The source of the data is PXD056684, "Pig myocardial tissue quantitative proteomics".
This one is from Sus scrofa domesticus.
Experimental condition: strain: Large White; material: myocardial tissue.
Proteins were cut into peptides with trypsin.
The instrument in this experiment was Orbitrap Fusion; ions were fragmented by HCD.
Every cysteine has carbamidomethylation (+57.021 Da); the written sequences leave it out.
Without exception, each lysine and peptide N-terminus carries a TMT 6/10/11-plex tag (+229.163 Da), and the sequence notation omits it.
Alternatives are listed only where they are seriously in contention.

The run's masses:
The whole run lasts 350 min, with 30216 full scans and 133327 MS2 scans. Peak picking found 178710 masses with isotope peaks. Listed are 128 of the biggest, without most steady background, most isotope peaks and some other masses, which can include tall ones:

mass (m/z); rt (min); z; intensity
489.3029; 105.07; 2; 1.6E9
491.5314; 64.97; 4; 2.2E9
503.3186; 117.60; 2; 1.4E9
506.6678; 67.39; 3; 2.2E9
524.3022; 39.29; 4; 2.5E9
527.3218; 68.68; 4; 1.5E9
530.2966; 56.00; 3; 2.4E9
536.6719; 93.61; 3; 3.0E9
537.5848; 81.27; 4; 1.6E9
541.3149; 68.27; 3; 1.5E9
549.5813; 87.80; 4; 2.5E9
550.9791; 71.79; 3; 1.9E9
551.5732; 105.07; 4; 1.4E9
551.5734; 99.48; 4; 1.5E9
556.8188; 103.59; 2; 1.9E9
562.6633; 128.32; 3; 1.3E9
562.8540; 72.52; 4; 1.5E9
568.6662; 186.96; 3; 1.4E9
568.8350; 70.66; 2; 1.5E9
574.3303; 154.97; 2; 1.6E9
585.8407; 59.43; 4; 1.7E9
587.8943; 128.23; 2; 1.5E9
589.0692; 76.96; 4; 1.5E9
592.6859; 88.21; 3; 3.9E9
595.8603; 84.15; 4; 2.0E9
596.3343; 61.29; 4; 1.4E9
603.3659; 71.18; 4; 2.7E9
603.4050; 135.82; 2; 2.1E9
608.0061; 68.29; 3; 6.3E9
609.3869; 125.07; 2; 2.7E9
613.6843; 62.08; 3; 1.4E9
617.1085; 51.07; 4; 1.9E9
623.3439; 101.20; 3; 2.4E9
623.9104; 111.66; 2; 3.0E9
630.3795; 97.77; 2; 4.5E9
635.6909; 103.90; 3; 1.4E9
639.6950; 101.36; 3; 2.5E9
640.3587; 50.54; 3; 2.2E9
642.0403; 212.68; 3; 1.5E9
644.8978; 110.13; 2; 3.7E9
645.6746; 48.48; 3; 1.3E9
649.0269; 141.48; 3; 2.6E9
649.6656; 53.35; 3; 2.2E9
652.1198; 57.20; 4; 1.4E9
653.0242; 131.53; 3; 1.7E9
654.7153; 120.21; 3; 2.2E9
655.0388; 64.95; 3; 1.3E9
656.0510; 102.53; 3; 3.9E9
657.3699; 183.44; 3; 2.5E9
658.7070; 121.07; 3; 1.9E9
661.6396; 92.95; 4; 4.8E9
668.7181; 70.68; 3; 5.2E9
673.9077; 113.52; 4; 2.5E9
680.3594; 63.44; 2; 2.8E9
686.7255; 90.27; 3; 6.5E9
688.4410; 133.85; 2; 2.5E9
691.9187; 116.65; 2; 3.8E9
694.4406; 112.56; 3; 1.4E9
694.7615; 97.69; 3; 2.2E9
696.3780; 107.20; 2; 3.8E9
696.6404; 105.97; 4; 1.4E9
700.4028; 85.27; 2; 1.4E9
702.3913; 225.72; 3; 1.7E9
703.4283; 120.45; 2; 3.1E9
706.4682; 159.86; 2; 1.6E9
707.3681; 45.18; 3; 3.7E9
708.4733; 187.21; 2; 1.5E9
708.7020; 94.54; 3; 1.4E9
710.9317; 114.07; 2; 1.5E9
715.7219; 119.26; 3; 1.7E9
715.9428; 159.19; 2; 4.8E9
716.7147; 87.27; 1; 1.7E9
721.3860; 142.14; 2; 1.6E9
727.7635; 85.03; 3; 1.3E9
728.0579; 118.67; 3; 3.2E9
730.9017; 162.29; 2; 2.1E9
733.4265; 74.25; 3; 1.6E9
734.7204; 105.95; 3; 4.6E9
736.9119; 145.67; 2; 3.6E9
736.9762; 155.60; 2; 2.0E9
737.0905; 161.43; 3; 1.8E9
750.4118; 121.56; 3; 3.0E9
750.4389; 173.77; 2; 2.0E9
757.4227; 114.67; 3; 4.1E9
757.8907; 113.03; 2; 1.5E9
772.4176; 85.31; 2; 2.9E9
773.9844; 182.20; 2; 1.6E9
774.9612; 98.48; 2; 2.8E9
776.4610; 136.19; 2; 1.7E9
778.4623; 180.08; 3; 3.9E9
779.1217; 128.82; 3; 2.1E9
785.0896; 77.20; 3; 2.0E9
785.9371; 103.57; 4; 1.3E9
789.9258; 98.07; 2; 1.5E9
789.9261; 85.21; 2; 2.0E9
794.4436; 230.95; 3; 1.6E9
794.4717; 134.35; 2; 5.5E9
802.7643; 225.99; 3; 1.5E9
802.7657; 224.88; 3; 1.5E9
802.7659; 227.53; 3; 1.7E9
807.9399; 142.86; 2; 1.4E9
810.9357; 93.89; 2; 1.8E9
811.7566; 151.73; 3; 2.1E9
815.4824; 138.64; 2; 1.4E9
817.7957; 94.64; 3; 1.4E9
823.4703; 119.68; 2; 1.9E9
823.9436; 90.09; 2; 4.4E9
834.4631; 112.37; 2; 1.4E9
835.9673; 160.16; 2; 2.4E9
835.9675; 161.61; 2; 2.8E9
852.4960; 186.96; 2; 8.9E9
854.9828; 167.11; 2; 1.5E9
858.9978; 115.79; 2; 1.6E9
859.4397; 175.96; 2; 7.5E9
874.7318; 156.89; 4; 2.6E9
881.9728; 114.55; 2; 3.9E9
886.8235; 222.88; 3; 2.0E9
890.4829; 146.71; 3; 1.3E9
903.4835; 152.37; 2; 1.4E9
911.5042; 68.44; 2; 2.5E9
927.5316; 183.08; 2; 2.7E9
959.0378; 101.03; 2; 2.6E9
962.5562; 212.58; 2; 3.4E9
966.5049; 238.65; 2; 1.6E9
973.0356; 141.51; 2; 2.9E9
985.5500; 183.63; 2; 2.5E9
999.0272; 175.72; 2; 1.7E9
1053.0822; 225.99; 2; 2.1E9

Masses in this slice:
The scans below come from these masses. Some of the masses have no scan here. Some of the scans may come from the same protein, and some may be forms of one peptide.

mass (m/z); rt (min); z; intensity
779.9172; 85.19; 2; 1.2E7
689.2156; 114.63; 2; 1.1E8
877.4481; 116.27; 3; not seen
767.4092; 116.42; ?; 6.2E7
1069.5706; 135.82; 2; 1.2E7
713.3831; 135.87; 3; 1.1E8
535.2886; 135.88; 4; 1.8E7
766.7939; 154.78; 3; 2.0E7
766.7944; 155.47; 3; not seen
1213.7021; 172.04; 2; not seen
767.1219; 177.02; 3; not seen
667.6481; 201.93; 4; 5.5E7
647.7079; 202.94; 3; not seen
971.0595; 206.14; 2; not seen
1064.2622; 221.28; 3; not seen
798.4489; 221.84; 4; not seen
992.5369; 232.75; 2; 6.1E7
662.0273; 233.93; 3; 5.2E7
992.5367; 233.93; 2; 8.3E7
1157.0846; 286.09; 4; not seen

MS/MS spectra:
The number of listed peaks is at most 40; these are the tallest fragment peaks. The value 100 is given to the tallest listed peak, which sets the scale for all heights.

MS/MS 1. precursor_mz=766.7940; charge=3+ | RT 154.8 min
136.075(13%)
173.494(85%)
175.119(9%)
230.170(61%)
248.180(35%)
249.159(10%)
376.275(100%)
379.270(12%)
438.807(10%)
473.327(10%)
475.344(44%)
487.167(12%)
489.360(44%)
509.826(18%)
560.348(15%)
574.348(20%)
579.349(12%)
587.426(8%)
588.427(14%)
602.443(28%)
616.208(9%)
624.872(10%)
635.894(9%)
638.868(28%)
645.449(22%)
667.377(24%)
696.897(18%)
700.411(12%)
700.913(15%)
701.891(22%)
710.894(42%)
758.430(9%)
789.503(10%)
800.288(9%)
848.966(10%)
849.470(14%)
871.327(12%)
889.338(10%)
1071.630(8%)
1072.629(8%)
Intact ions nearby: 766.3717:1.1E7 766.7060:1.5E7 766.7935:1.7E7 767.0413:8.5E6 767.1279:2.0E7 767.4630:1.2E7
Matched peaks:
mz,ion
376.28,y1 +K
489.36,y2 +L
602.44,y3 +I
587.43,b1 +K
379.27,b3²⁺ +LG
509.83,b5²⁺ +FN
574.35,b6²⁺ +E
638.87,b7²⁺ +E
667.38,b8²⁺ +G
710.89,b9²⁺ +S
848.97,b11²⁺ +LY
701.89,b9-H2O²⁺
758.43,b10-H2O²⁺
136.08,Y immonium
230.17,whole tag
849.47,b11²⁺ 13C
Top hit: KLGFNEEGSLYILK
P(correct): 99%
Protein: Calsequestrin (A0A8D0UHZ0)

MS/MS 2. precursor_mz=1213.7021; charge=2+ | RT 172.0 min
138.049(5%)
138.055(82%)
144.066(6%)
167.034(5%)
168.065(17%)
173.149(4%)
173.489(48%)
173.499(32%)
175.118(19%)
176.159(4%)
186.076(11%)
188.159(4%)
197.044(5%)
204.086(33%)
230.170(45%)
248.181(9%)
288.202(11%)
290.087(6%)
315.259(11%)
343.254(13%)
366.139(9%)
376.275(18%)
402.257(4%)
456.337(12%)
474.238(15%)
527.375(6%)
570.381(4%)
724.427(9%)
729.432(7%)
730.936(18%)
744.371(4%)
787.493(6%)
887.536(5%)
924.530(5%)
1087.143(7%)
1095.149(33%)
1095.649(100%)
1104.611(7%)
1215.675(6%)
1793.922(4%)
Matched peaks: -
Top hit: not identified

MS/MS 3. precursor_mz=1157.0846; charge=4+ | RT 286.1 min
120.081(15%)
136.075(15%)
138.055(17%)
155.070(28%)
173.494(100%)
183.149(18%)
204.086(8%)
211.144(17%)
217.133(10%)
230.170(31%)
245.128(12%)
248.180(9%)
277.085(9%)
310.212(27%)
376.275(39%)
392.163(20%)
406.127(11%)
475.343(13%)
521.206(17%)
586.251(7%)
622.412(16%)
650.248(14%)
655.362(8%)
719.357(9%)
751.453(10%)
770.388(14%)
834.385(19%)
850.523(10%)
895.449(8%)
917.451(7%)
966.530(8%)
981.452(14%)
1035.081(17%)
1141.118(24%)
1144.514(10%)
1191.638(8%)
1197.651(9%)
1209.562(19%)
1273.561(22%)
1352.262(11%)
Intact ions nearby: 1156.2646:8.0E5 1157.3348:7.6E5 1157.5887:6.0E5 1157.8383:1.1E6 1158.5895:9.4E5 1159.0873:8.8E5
Matched peaks:
mz,ion
376.28,y1 +K
475.34,y2 +V
622.41,y3 +F
751.45,y4 +E
850.52,y5 +V
1035.08,y13²⁺
1141.12,y15²⁺ +PD
1197.65,y16²⁺ +I
1352.26,y19²⁺ +PIV
719.36,b4
834.39,b5 +D
981.45,b6 +F
1144.51,b7 +Y
1273.56,b8 +E
655.36,b4-CH4SO
770.39,b5-CH4SO
917.45,b6-CH4SO
1209.56,b8-CH4SO
310.21,int PIV
392.16,int PFM(ox)
406.13,int M(ox)EE
521.21,int EPFM(ox)
650.25,int PFM(ox)EE
120.08,F immonium
136.08,Y immonium
230.17,whole tag
Top hit: M(ox)NEVDFYEPFM(ox)EEPIVIPDKPYTEEEIVEFVK
P(correct): 90%
Protein: Calsequestrin (A0A8D0UHZ0)

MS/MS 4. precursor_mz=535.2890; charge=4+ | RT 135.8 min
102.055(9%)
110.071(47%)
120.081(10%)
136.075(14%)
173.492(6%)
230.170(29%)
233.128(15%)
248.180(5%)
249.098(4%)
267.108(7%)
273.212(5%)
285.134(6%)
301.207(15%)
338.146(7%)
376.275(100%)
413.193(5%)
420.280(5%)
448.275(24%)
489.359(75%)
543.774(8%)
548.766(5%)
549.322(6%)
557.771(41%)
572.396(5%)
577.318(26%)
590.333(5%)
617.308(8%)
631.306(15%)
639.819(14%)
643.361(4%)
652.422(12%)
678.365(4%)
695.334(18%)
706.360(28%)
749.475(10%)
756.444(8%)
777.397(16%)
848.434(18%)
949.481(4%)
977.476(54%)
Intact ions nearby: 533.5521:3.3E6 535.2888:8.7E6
Matched peaks:
mz,ion
376.28,y1 +K
489.36,y2 +I
652.42,y3 +Y
749.48,y4 +P
301.21,b1 +A
448.28,b2 +F
577.32,b3 +E
706.36,b4 +E
777.40,b5 +A
848.43,b6 +A
977.48,b7 +E
557.77,b8²⁺ +H
631.31,b9²⁺ +F
695.33,b10²⁺ +Q
548.77,b8-H2O²⁺
273.21,a1
420.28,a2
549.32,a3
678.37,a4
949.48,a7
249.10,int EH-H2O
267.11,int EH
285.13,int HF
338.15,int AEH
413.19,int HFQ
102.06,E immonium
110.07,H immonium
120.08,F immonium
136.08,Y immonium
230.17,whole tag
Top hit: AFEEAAEHFQPYIK
P(correct): 99%
Protein: Calsequestrin (A0A8D0UHZ0)

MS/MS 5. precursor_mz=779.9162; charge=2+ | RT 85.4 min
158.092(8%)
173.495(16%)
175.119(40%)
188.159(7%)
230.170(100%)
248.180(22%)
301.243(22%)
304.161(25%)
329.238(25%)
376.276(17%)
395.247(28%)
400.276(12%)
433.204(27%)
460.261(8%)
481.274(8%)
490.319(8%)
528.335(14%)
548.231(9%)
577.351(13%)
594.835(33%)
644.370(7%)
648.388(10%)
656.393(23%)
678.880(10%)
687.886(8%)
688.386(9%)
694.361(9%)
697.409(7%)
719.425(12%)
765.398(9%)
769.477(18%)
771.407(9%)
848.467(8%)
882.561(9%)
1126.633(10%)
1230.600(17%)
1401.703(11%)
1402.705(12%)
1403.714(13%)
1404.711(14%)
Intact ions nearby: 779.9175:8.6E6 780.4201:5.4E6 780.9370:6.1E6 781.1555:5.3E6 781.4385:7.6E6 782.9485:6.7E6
Matched peaks:
mz,ion
175.12,y1 +R
304.16,y2 +E
433.20,y3 +E
548.23,y4 +D
1230.60,y10
329.24,b1 +V
400.28,b2 +A
528.34,b3 +Q
656.39,b4 +Q
769.48,b5 +L
882.56,b6 +L
1126.63,b8 +ED
158.09,y1-NH3
301.24,a1
771.41,precursor-NH3²⁺
230.17,whole tag
Top hit: VAQQLLEDEER
P(correct): 99%
Protein: Extended synaptotagmin-1 (ESYT1, A0A8D0X5S8)

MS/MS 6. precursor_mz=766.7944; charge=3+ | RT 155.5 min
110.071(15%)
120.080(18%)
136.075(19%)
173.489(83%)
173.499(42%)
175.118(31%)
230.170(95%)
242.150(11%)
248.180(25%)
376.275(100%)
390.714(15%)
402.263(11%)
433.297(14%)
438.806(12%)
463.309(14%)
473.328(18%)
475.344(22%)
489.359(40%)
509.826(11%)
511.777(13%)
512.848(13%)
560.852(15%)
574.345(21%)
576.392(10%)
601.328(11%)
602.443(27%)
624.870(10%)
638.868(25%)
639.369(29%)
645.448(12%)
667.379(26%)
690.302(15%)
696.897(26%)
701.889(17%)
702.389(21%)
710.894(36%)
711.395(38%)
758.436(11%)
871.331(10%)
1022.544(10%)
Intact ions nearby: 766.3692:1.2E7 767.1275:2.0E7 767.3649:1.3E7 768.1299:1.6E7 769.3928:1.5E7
Same precursor as scan 1. The peaks in common include that scan's b5²⁺, b6²⁺, b7²⁺, b8²⁺, b9²⁺, y1, y2 and y3.
Matched peaks:
mz,ion
376.28,y1 +K
489.36,y2 +L
602.44,y3 +I
509.83,b5²⁺
574.35,b6²⁺ +E
638.87,b7²⁺ +E
667.38,b8²⁺ +G
710.89,b9²⁺ +S
701.89,b9-H2O²⁺
758.44,b10-H2O²⁺
120.08,F immonium
136.08,Y immonium
230.17,whole tag
639.37,b7²⁺ 13C
702.39,b9-H2O²⁺ 13C
711.40,b9²⁺ 13C
Top hit: KLGFNEEGSLYILK
P(correct): 99%
Protein: Calsequestrin (A0A8D0UHZ0)

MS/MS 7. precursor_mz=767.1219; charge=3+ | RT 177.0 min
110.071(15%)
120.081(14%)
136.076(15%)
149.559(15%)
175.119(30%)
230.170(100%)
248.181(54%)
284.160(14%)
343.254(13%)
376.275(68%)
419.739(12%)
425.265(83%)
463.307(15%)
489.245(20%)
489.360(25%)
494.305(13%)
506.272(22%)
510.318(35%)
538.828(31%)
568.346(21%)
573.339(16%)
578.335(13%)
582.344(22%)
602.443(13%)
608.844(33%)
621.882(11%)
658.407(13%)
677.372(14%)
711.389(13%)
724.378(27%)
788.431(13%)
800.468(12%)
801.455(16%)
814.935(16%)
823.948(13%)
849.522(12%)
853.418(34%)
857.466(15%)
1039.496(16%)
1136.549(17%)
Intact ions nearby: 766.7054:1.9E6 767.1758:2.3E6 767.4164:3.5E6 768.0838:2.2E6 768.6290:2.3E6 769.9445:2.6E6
Relative to scan 6, this peptide measures about 0.98 Da heavier. Shared peaks include scan 6's y1, y2 and y3. Shifted by that mass, divided by the ion's charge: scan 6's b5²⁺ to 510.32, b9²⁺ to 711.39.
Matched peaks:
mz,ion
376.28,y1 +K
489.36,y2 +L
602.44,y3 +I
510.32,b5²⁺
711.39,b9²⁺
120.08,F immonium
136.08,Y immonium
230.17,whole tag
Top hit: KLGFN(deam)EEGSLYILK
P(correct): 75%
Alternative assignments: something else [25%]
Protein: Calsequestrin (A0A8D0UHZ0), if the peptide is right

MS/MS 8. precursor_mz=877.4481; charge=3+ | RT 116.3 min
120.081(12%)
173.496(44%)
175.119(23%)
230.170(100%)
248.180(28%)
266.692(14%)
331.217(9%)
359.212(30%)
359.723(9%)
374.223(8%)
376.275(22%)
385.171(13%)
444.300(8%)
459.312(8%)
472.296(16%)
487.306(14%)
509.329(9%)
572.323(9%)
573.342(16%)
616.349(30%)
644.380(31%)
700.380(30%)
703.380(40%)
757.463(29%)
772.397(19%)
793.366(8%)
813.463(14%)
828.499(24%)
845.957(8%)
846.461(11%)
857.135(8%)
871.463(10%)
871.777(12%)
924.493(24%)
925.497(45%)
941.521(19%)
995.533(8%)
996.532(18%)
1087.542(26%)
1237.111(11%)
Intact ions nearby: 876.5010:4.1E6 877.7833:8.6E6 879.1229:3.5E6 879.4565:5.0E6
Matched peaks:
mz,ion
175.12,y1 +R
266.69,y2²⁺ +K
359.72,y4²⁺ +GE
772.40,y11²⁺
374.22,b2 +GS
487.31,b3 +L
616.35,b4 +E
703.38,b5 +S
871.46,b7 +PA
1087.54,b9 +TD
459.31,a3
871.78,precursor-NH3³⁺
385.17,int ESPA
120.08,F immonium
230.17,whole tag
Top hit: GSLESPATDVFGYTEEGEKR
P(correct): 99%
Protein: 26S proteasome non-ATPase regulatory subunit 12 (PSMD12, A0A4X1SWC8)

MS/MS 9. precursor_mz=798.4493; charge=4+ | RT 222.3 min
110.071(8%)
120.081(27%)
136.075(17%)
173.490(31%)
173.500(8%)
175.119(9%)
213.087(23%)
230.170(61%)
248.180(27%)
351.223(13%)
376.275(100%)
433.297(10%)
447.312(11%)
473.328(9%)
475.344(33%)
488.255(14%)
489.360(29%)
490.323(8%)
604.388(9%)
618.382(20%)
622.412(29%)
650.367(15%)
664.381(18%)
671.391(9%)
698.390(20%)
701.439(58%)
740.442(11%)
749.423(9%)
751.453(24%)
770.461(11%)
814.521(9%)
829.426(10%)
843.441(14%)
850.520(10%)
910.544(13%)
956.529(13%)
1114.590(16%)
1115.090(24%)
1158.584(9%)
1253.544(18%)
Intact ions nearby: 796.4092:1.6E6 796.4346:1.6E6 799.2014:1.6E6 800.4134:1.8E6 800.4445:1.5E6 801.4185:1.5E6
Relative to scan 3, this peptide measures about 1434.54 Da lighter. The peaks in common include scan 3's y1, y2, y3, y4 and y5.
Matched peaks:
mz,ion
376.28,y1 +K
475.34,y2 +V
622.41,y3 +F
751.45,y4 +E
850.52,y5 +V
488.26,b2 +EE
698.39,b4 +PI
910.54,b6 +VI
740.44,b9²⁺ +PDK
1114.59,b15²⁺
618.38,int KPY
120.08,F immonium
136.08,Y immonium
230.17,whole tag
1115.09,b15²⁺ 13C
Top hit: EEPIVIPDKPYTEEEIVEFVK
P(correct): 99%
Protein: Calsequestrin (A0A8D0UHZ0)

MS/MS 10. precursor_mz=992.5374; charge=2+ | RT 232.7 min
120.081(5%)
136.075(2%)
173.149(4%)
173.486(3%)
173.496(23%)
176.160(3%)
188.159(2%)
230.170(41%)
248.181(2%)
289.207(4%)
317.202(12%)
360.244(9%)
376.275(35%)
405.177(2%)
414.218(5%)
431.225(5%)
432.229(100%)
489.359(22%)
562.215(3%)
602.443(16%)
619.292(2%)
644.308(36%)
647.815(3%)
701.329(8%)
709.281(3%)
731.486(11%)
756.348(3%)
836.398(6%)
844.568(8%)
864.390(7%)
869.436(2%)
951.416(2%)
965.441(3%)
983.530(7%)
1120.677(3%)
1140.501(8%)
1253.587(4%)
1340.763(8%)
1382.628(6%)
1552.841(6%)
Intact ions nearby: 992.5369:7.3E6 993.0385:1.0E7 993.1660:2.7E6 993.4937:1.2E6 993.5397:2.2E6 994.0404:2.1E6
Matched peaks:
mz,ion
376.28,y1 +K
489.36,y2 +L
602.44,y3 +I
731.49,y4 +E
844.57,y5 +L
1120.68,y7 +EF
1340.76,y9 +GY
1552.84,y11 +PD
317.20,b1 +S
432.23,b2 +D
644.31,b4 +PD
701.33,b5 +G
864.39,b6 +Y
1140.50,b8 +EF
1253.59,b9 +L
1382.63,b10 +E
414.22,b2-H2O
289.21,a1
836.40,a6
983.53,precursor-H2O²⁺
562.22,int PDGYE
709.28,int PDGYEF
120.08,F immonium
136.08,Y immonium
230.17,whole tag
Top hit: SDPDGYEFLEILK
P(correct): 99%
Protein: Calsequestrin (A0A8D0UHZ0)

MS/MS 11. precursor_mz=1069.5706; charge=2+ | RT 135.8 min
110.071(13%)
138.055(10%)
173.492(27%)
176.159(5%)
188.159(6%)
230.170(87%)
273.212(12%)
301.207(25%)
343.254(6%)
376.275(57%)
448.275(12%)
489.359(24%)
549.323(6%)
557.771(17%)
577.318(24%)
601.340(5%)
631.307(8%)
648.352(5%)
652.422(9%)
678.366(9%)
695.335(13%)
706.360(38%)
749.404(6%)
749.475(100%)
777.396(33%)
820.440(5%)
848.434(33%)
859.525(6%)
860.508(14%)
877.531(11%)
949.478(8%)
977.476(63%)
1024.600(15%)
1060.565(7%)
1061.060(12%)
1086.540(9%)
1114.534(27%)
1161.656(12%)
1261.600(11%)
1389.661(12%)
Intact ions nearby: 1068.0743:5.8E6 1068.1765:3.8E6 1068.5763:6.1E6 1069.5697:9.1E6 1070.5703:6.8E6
The same neutral mass as scan 4, at another charge and at about the same time. The peaks in common include scan 4's b7, b8²⁺, b9²⁺, b10²⁺, y1, y2, y3 and y4.
Matched peaks:
mz,ion
376.28,y1 +K
489.36,y2 +I
652.42,y3 +Y
749.48,y4 +P
877.53,y5 +Q
1024.60,y6 +F
1161.66,y7 +H
301.21,b1 +A
448.28,b2 +F
577.32,b3 +E
706.36,b4 +E
777.40,b5 +A
848.43,b6 +A
977.48,b7 +E
1114.53,b8 +H
557.77,b8²⁺
1261.60,b9 +F
631.31,b9²⁺
1389.66,b10 +Q
695.34,b10²⁺
860.51,y5-NH3
273.21,a1
549.32,a3
678.37,a4
749.40,a5
820.44,a6
949.48,a7
1086.54,a8
1060.57,precursor-H2O²⁺
1061.06,precursor-NH3²⁺
110.07,H immonium
230.17,whole tag
Top hit: AFEEAAEHFQPYIK
P(correct): 99%
Protein: Calsequestrin (A0A8D0UHZ0)

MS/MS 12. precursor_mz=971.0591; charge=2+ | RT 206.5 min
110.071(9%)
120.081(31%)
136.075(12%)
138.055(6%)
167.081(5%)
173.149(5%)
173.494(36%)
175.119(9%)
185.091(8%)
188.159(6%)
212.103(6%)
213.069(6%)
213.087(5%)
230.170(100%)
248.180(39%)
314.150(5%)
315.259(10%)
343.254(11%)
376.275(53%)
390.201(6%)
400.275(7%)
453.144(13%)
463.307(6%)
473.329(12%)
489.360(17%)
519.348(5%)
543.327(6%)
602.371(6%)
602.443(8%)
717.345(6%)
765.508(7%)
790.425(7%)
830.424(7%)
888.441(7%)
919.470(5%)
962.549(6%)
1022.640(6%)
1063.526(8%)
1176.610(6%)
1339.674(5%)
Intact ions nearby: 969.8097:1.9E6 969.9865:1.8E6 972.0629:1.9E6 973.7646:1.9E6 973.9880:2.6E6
Against scan 1, this peptide measures about 357.26 Da lighter. Shared peaks include that scan's y1, y2 and y3.
Matched peaks:
mz,ion
376.28,y1 +K
489.36,y2 +L
602.44,y3 +I
765.51,y4 +Y
1022.64,y7 +GSL
343.25,b1 +L
400.28,b2 +G
790.43,b5 +FNE
919.47,b6 +E
1063.53,b8 +GS
1176.61,b9 +L
1339.67,b10 +Y
315.26,a1
519.35,a3
962.55,precursor-NH3²⁺
120.08,F immonium
136.08,Y immonium
230.17,whole tag
Top hit: LGFNEEGSLYILK
P(correct): 99%
Protein: Calsequestrin (A0A8D0UHZ0)

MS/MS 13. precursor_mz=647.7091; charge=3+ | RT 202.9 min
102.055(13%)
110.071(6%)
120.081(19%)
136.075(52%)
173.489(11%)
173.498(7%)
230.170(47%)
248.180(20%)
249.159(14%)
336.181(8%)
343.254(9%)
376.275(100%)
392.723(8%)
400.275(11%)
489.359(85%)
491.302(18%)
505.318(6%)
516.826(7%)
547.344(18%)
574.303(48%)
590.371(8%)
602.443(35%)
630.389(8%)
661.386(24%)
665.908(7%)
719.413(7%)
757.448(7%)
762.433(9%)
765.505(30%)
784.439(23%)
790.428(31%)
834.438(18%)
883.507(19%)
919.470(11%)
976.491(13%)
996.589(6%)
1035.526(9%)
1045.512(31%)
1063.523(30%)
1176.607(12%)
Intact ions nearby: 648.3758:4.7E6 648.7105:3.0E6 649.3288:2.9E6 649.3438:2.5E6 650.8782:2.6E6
Same neutral mass as scan 12, in a different charge state, but 4 min earlier. The peaks in common include that scan's b5, b6, b8, b9, y1, y2, y3 and y4.
Matched peaks:
mz,ion
376.28,y1 +K
489.36,y2 +L
602.44,y3 +I
765.51,y4 +Y
343.25,b1 +L
400.28,b2 +G
547.34,b3 +F
661.39,b4 +N
790.43,b5 +E
919.47,b6 +E
976.49,b7 +G
1063.52,b8 +S
1176.61,b9 +L
1045.51,b8-H2O
762.43,a5
1035.53,a8
102.06,E immonium
120.08,F immonium
136.08,Y immonium
230.17,whole tag
Top hit: LGFNEEGSLYILK
P(correct): 99%
Protein: Calsequestrin (A0A8D0UHZ0)
Looks chimeric with: TENPLVLIDEVDK/3 at m/z 648.38, with y2 491.30, b3 574.30, y3 590.37, y4 719.41, b5 784.44, y5 834.44, b6 883.51, b7 996.59

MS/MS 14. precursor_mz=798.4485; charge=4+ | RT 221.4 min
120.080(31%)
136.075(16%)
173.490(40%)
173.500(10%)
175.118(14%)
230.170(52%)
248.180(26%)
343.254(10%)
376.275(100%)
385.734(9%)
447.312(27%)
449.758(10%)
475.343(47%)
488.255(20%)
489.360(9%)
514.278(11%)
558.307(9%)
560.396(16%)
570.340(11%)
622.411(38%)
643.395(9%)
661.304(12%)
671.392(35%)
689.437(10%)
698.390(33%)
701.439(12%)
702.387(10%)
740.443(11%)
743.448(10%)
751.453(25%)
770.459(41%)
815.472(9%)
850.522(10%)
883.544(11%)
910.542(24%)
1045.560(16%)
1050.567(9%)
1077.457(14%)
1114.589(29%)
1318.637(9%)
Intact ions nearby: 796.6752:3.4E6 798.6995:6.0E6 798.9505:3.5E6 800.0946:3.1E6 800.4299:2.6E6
Same precursor as scan 9. Recurring here: that scan's b6, b9²⁺, b15²⁺, y1, y2, y3, y4 and y5.
Matched peaks:
mz,ion
376.28,y1 +K
475.34,y2 +V
622.41,y3 +F
751.45,y4 +E
850.52,y5 +V
488.26,b2 +EE
698.39,b4 +PI
910.54,b6 +VI
740.44,b9²⁺ +PDK
1114.59,b15²⁺
570.34,int PDK
120.08,F immonium
136.08,Y immonium
230.17,whole tag
Top hit: EEPIVIPDKPYTEEEIVEFVK
P(correct): 99%
Protein: Calsequestrin (A0A8D0UHZ0)

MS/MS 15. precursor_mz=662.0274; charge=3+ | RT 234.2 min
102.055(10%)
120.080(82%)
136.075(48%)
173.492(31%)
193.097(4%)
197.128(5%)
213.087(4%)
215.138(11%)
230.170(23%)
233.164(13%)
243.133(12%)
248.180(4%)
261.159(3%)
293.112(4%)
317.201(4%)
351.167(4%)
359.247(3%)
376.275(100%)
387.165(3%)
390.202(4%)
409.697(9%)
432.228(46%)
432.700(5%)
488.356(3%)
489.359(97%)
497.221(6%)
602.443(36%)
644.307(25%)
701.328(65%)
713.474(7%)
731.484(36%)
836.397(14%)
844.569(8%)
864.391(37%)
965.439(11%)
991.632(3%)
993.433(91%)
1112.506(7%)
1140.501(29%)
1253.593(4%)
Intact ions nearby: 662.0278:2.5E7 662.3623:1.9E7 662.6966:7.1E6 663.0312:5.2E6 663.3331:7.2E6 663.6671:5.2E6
Same neutral mass as scan 10, in a different charge state. Recurring here: scan 10's b6, b8, b9, y1, y2, y3, y4 and y5.
Matched peaks:
mz,ion
376.28,y1 +K
489.36,y2 +L
602.44,y3 +I
731.48,y4 +E
844.57,y5 +L
991.63,y6 +F
317.20,b1 +S
432.23,b2 +D
644.31,b4 +PD
701.33,b5 +G
864.39,b6 +Y
993.43,b7 +E
1140.50,b8 +F
1253.59,b9 +L
359.25,y1-NH3
713.47,y4-H2O
836.40,a6
965.44,a7
1112.51,a8
213.09,int DP
215.14,int LE-CO
233.16,int FL-CO
243.13,int LE
261.16,int FL
293.11,int YE
390.20,int EFL
102.06,E immonium
120.08,F immonium
136.08,Y immonium
230.17,whole tag
Top hit: SDPDGYEFLEILK
P(correct): 99%
Protein: Calsequestrin (A0A8D0UHZ0)

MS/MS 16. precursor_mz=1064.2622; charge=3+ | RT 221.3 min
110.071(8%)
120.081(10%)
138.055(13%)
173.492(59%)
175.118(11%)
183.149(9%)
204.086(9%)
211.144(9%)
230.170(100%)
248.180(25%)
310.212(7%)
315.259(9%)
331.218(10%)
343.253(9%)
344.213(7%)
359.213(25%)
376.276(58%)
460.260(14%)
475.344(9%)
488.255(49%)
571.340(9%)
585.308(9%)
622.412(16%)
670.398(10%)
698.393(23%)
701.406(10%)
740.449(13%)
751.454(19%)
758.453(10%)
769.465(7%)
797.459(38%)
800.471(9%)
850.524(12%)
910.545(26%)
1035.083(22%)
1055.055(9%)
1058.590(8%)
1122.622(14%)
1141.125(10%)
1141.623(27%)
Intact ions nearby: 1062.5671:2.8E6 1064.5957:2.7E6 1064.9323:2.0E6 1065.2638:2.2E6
The same neutral mass as scan 14, in a different charge state and at about the same time. The peaks in common include scan 14's b4, b6, b9²⁺, y1, y2, y3, y4 and y5.
Matched peaks:
mz,ion
376.28,y1 +K
475.34,y2 +V
622.41,y3 +F
751.45,y4 +E
850.52,y5 +V
1035.08,y13²⁺
1141.13,y15²⁺ +PD
359.21,b1 +E
488.26,b2 +E
585.31,b3 +P
698.39,b4 +I
797.46,b5 +V
910.55,b6 +I
1122.62,b8 +PD
740.45,b9²⁺ +K
331.22,a1
460.26,a2
670.40,a4
769.47,a5
1058.59,precursor-NH3³⁺
183.15,int PI-CO
211.14,int PI
310.21,int PIV
120.08,F immonium
230.17,whole tag
1141.62,y15²⁺ 13C
Top hit: EEPIVIPDKPYTEEEIVEFVK
P(correct): 99%
Protein: Calsequestrin (A0A8D0UHZ0)

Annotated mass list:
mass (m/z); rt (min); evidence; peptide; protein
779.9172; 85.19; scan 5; VAQQLLEDEER; ESYT1
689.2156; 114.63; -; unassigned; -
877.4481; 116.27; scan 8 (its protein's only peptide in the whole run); GSLESPATDVFGYTEEGEKR; PSMD12 (rests on one peptide)
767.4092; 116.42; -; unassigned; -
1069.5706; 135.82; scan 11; AFEEAAEHFQPYIK; Calsequestrin (A0A8D0UHZ0)
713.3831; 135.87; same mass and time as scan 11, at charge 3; AFEEAAEHFQPYIK; Calsequestrin (A0A8D0UHZ0)
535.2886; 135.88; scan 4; AFEEAAEHFQPYIK; Calsequestrin (A0A8D0UHZ0)
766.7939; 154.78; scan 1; KLGFNEEGSLYILK; Calsequestrin (A0A8D0UHZ0)
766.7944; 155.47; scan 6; KLGFNEEGSLYILK; Calsequestrin (A0A8D0UHZ0)
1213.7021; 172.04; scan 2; unassigned; -
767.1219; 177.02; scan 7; KLGFN(deam)EEGSLYILK (uncertain); Calsequestrin (A0A8D0UHZ0), if the peptide is right
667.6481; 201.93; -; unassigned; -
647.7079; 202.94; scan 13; LGFNEEGSLYILK; Calsequestrin (A0A8D0UHZ0)
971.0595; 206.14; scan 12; LGFNEEGSLYILK; Calsequestrin (A0A8D0UHZ0)
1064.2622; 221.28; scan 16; EEPIVIPDKPYTEEEIVEFVK; Calsequestrin (A0A8D0UHZ0)
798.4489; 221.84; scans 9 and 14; EEPIVIPDKPYTEEEIVEFVK; Calsequestrin (A0A8D0UHZ0)
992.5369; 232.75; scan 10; SDPDGYEFLEILK; Calsequestrin (A0A8D0UHZ0)
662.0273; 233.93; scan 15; SDPDGYEFLEILK; Calsequestrin (A0A8D0UHZ0)
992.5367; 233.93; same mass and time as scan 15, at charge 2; SDPDGYEFLEILK; Calsequestrin (A0A8D0UHZ0)
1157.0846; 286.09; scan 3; M(ox)NEVDFYEPFM(ox)EEPIVIPDKPYTEEEIVEFVK; Calsequestrin (A0A8D0UHZ0)

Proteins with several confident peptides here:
- Scans 1, 3, 4, 6, 9, 10, 11, 12, 13, 14, 15 and 16: 6 peptides of Calsequestrin (A0A8D0UHZ0). These scans cover residues 105-118, 181-194, 211-242 and 277-289 of its 409 residues. Scan 7 may belong here too.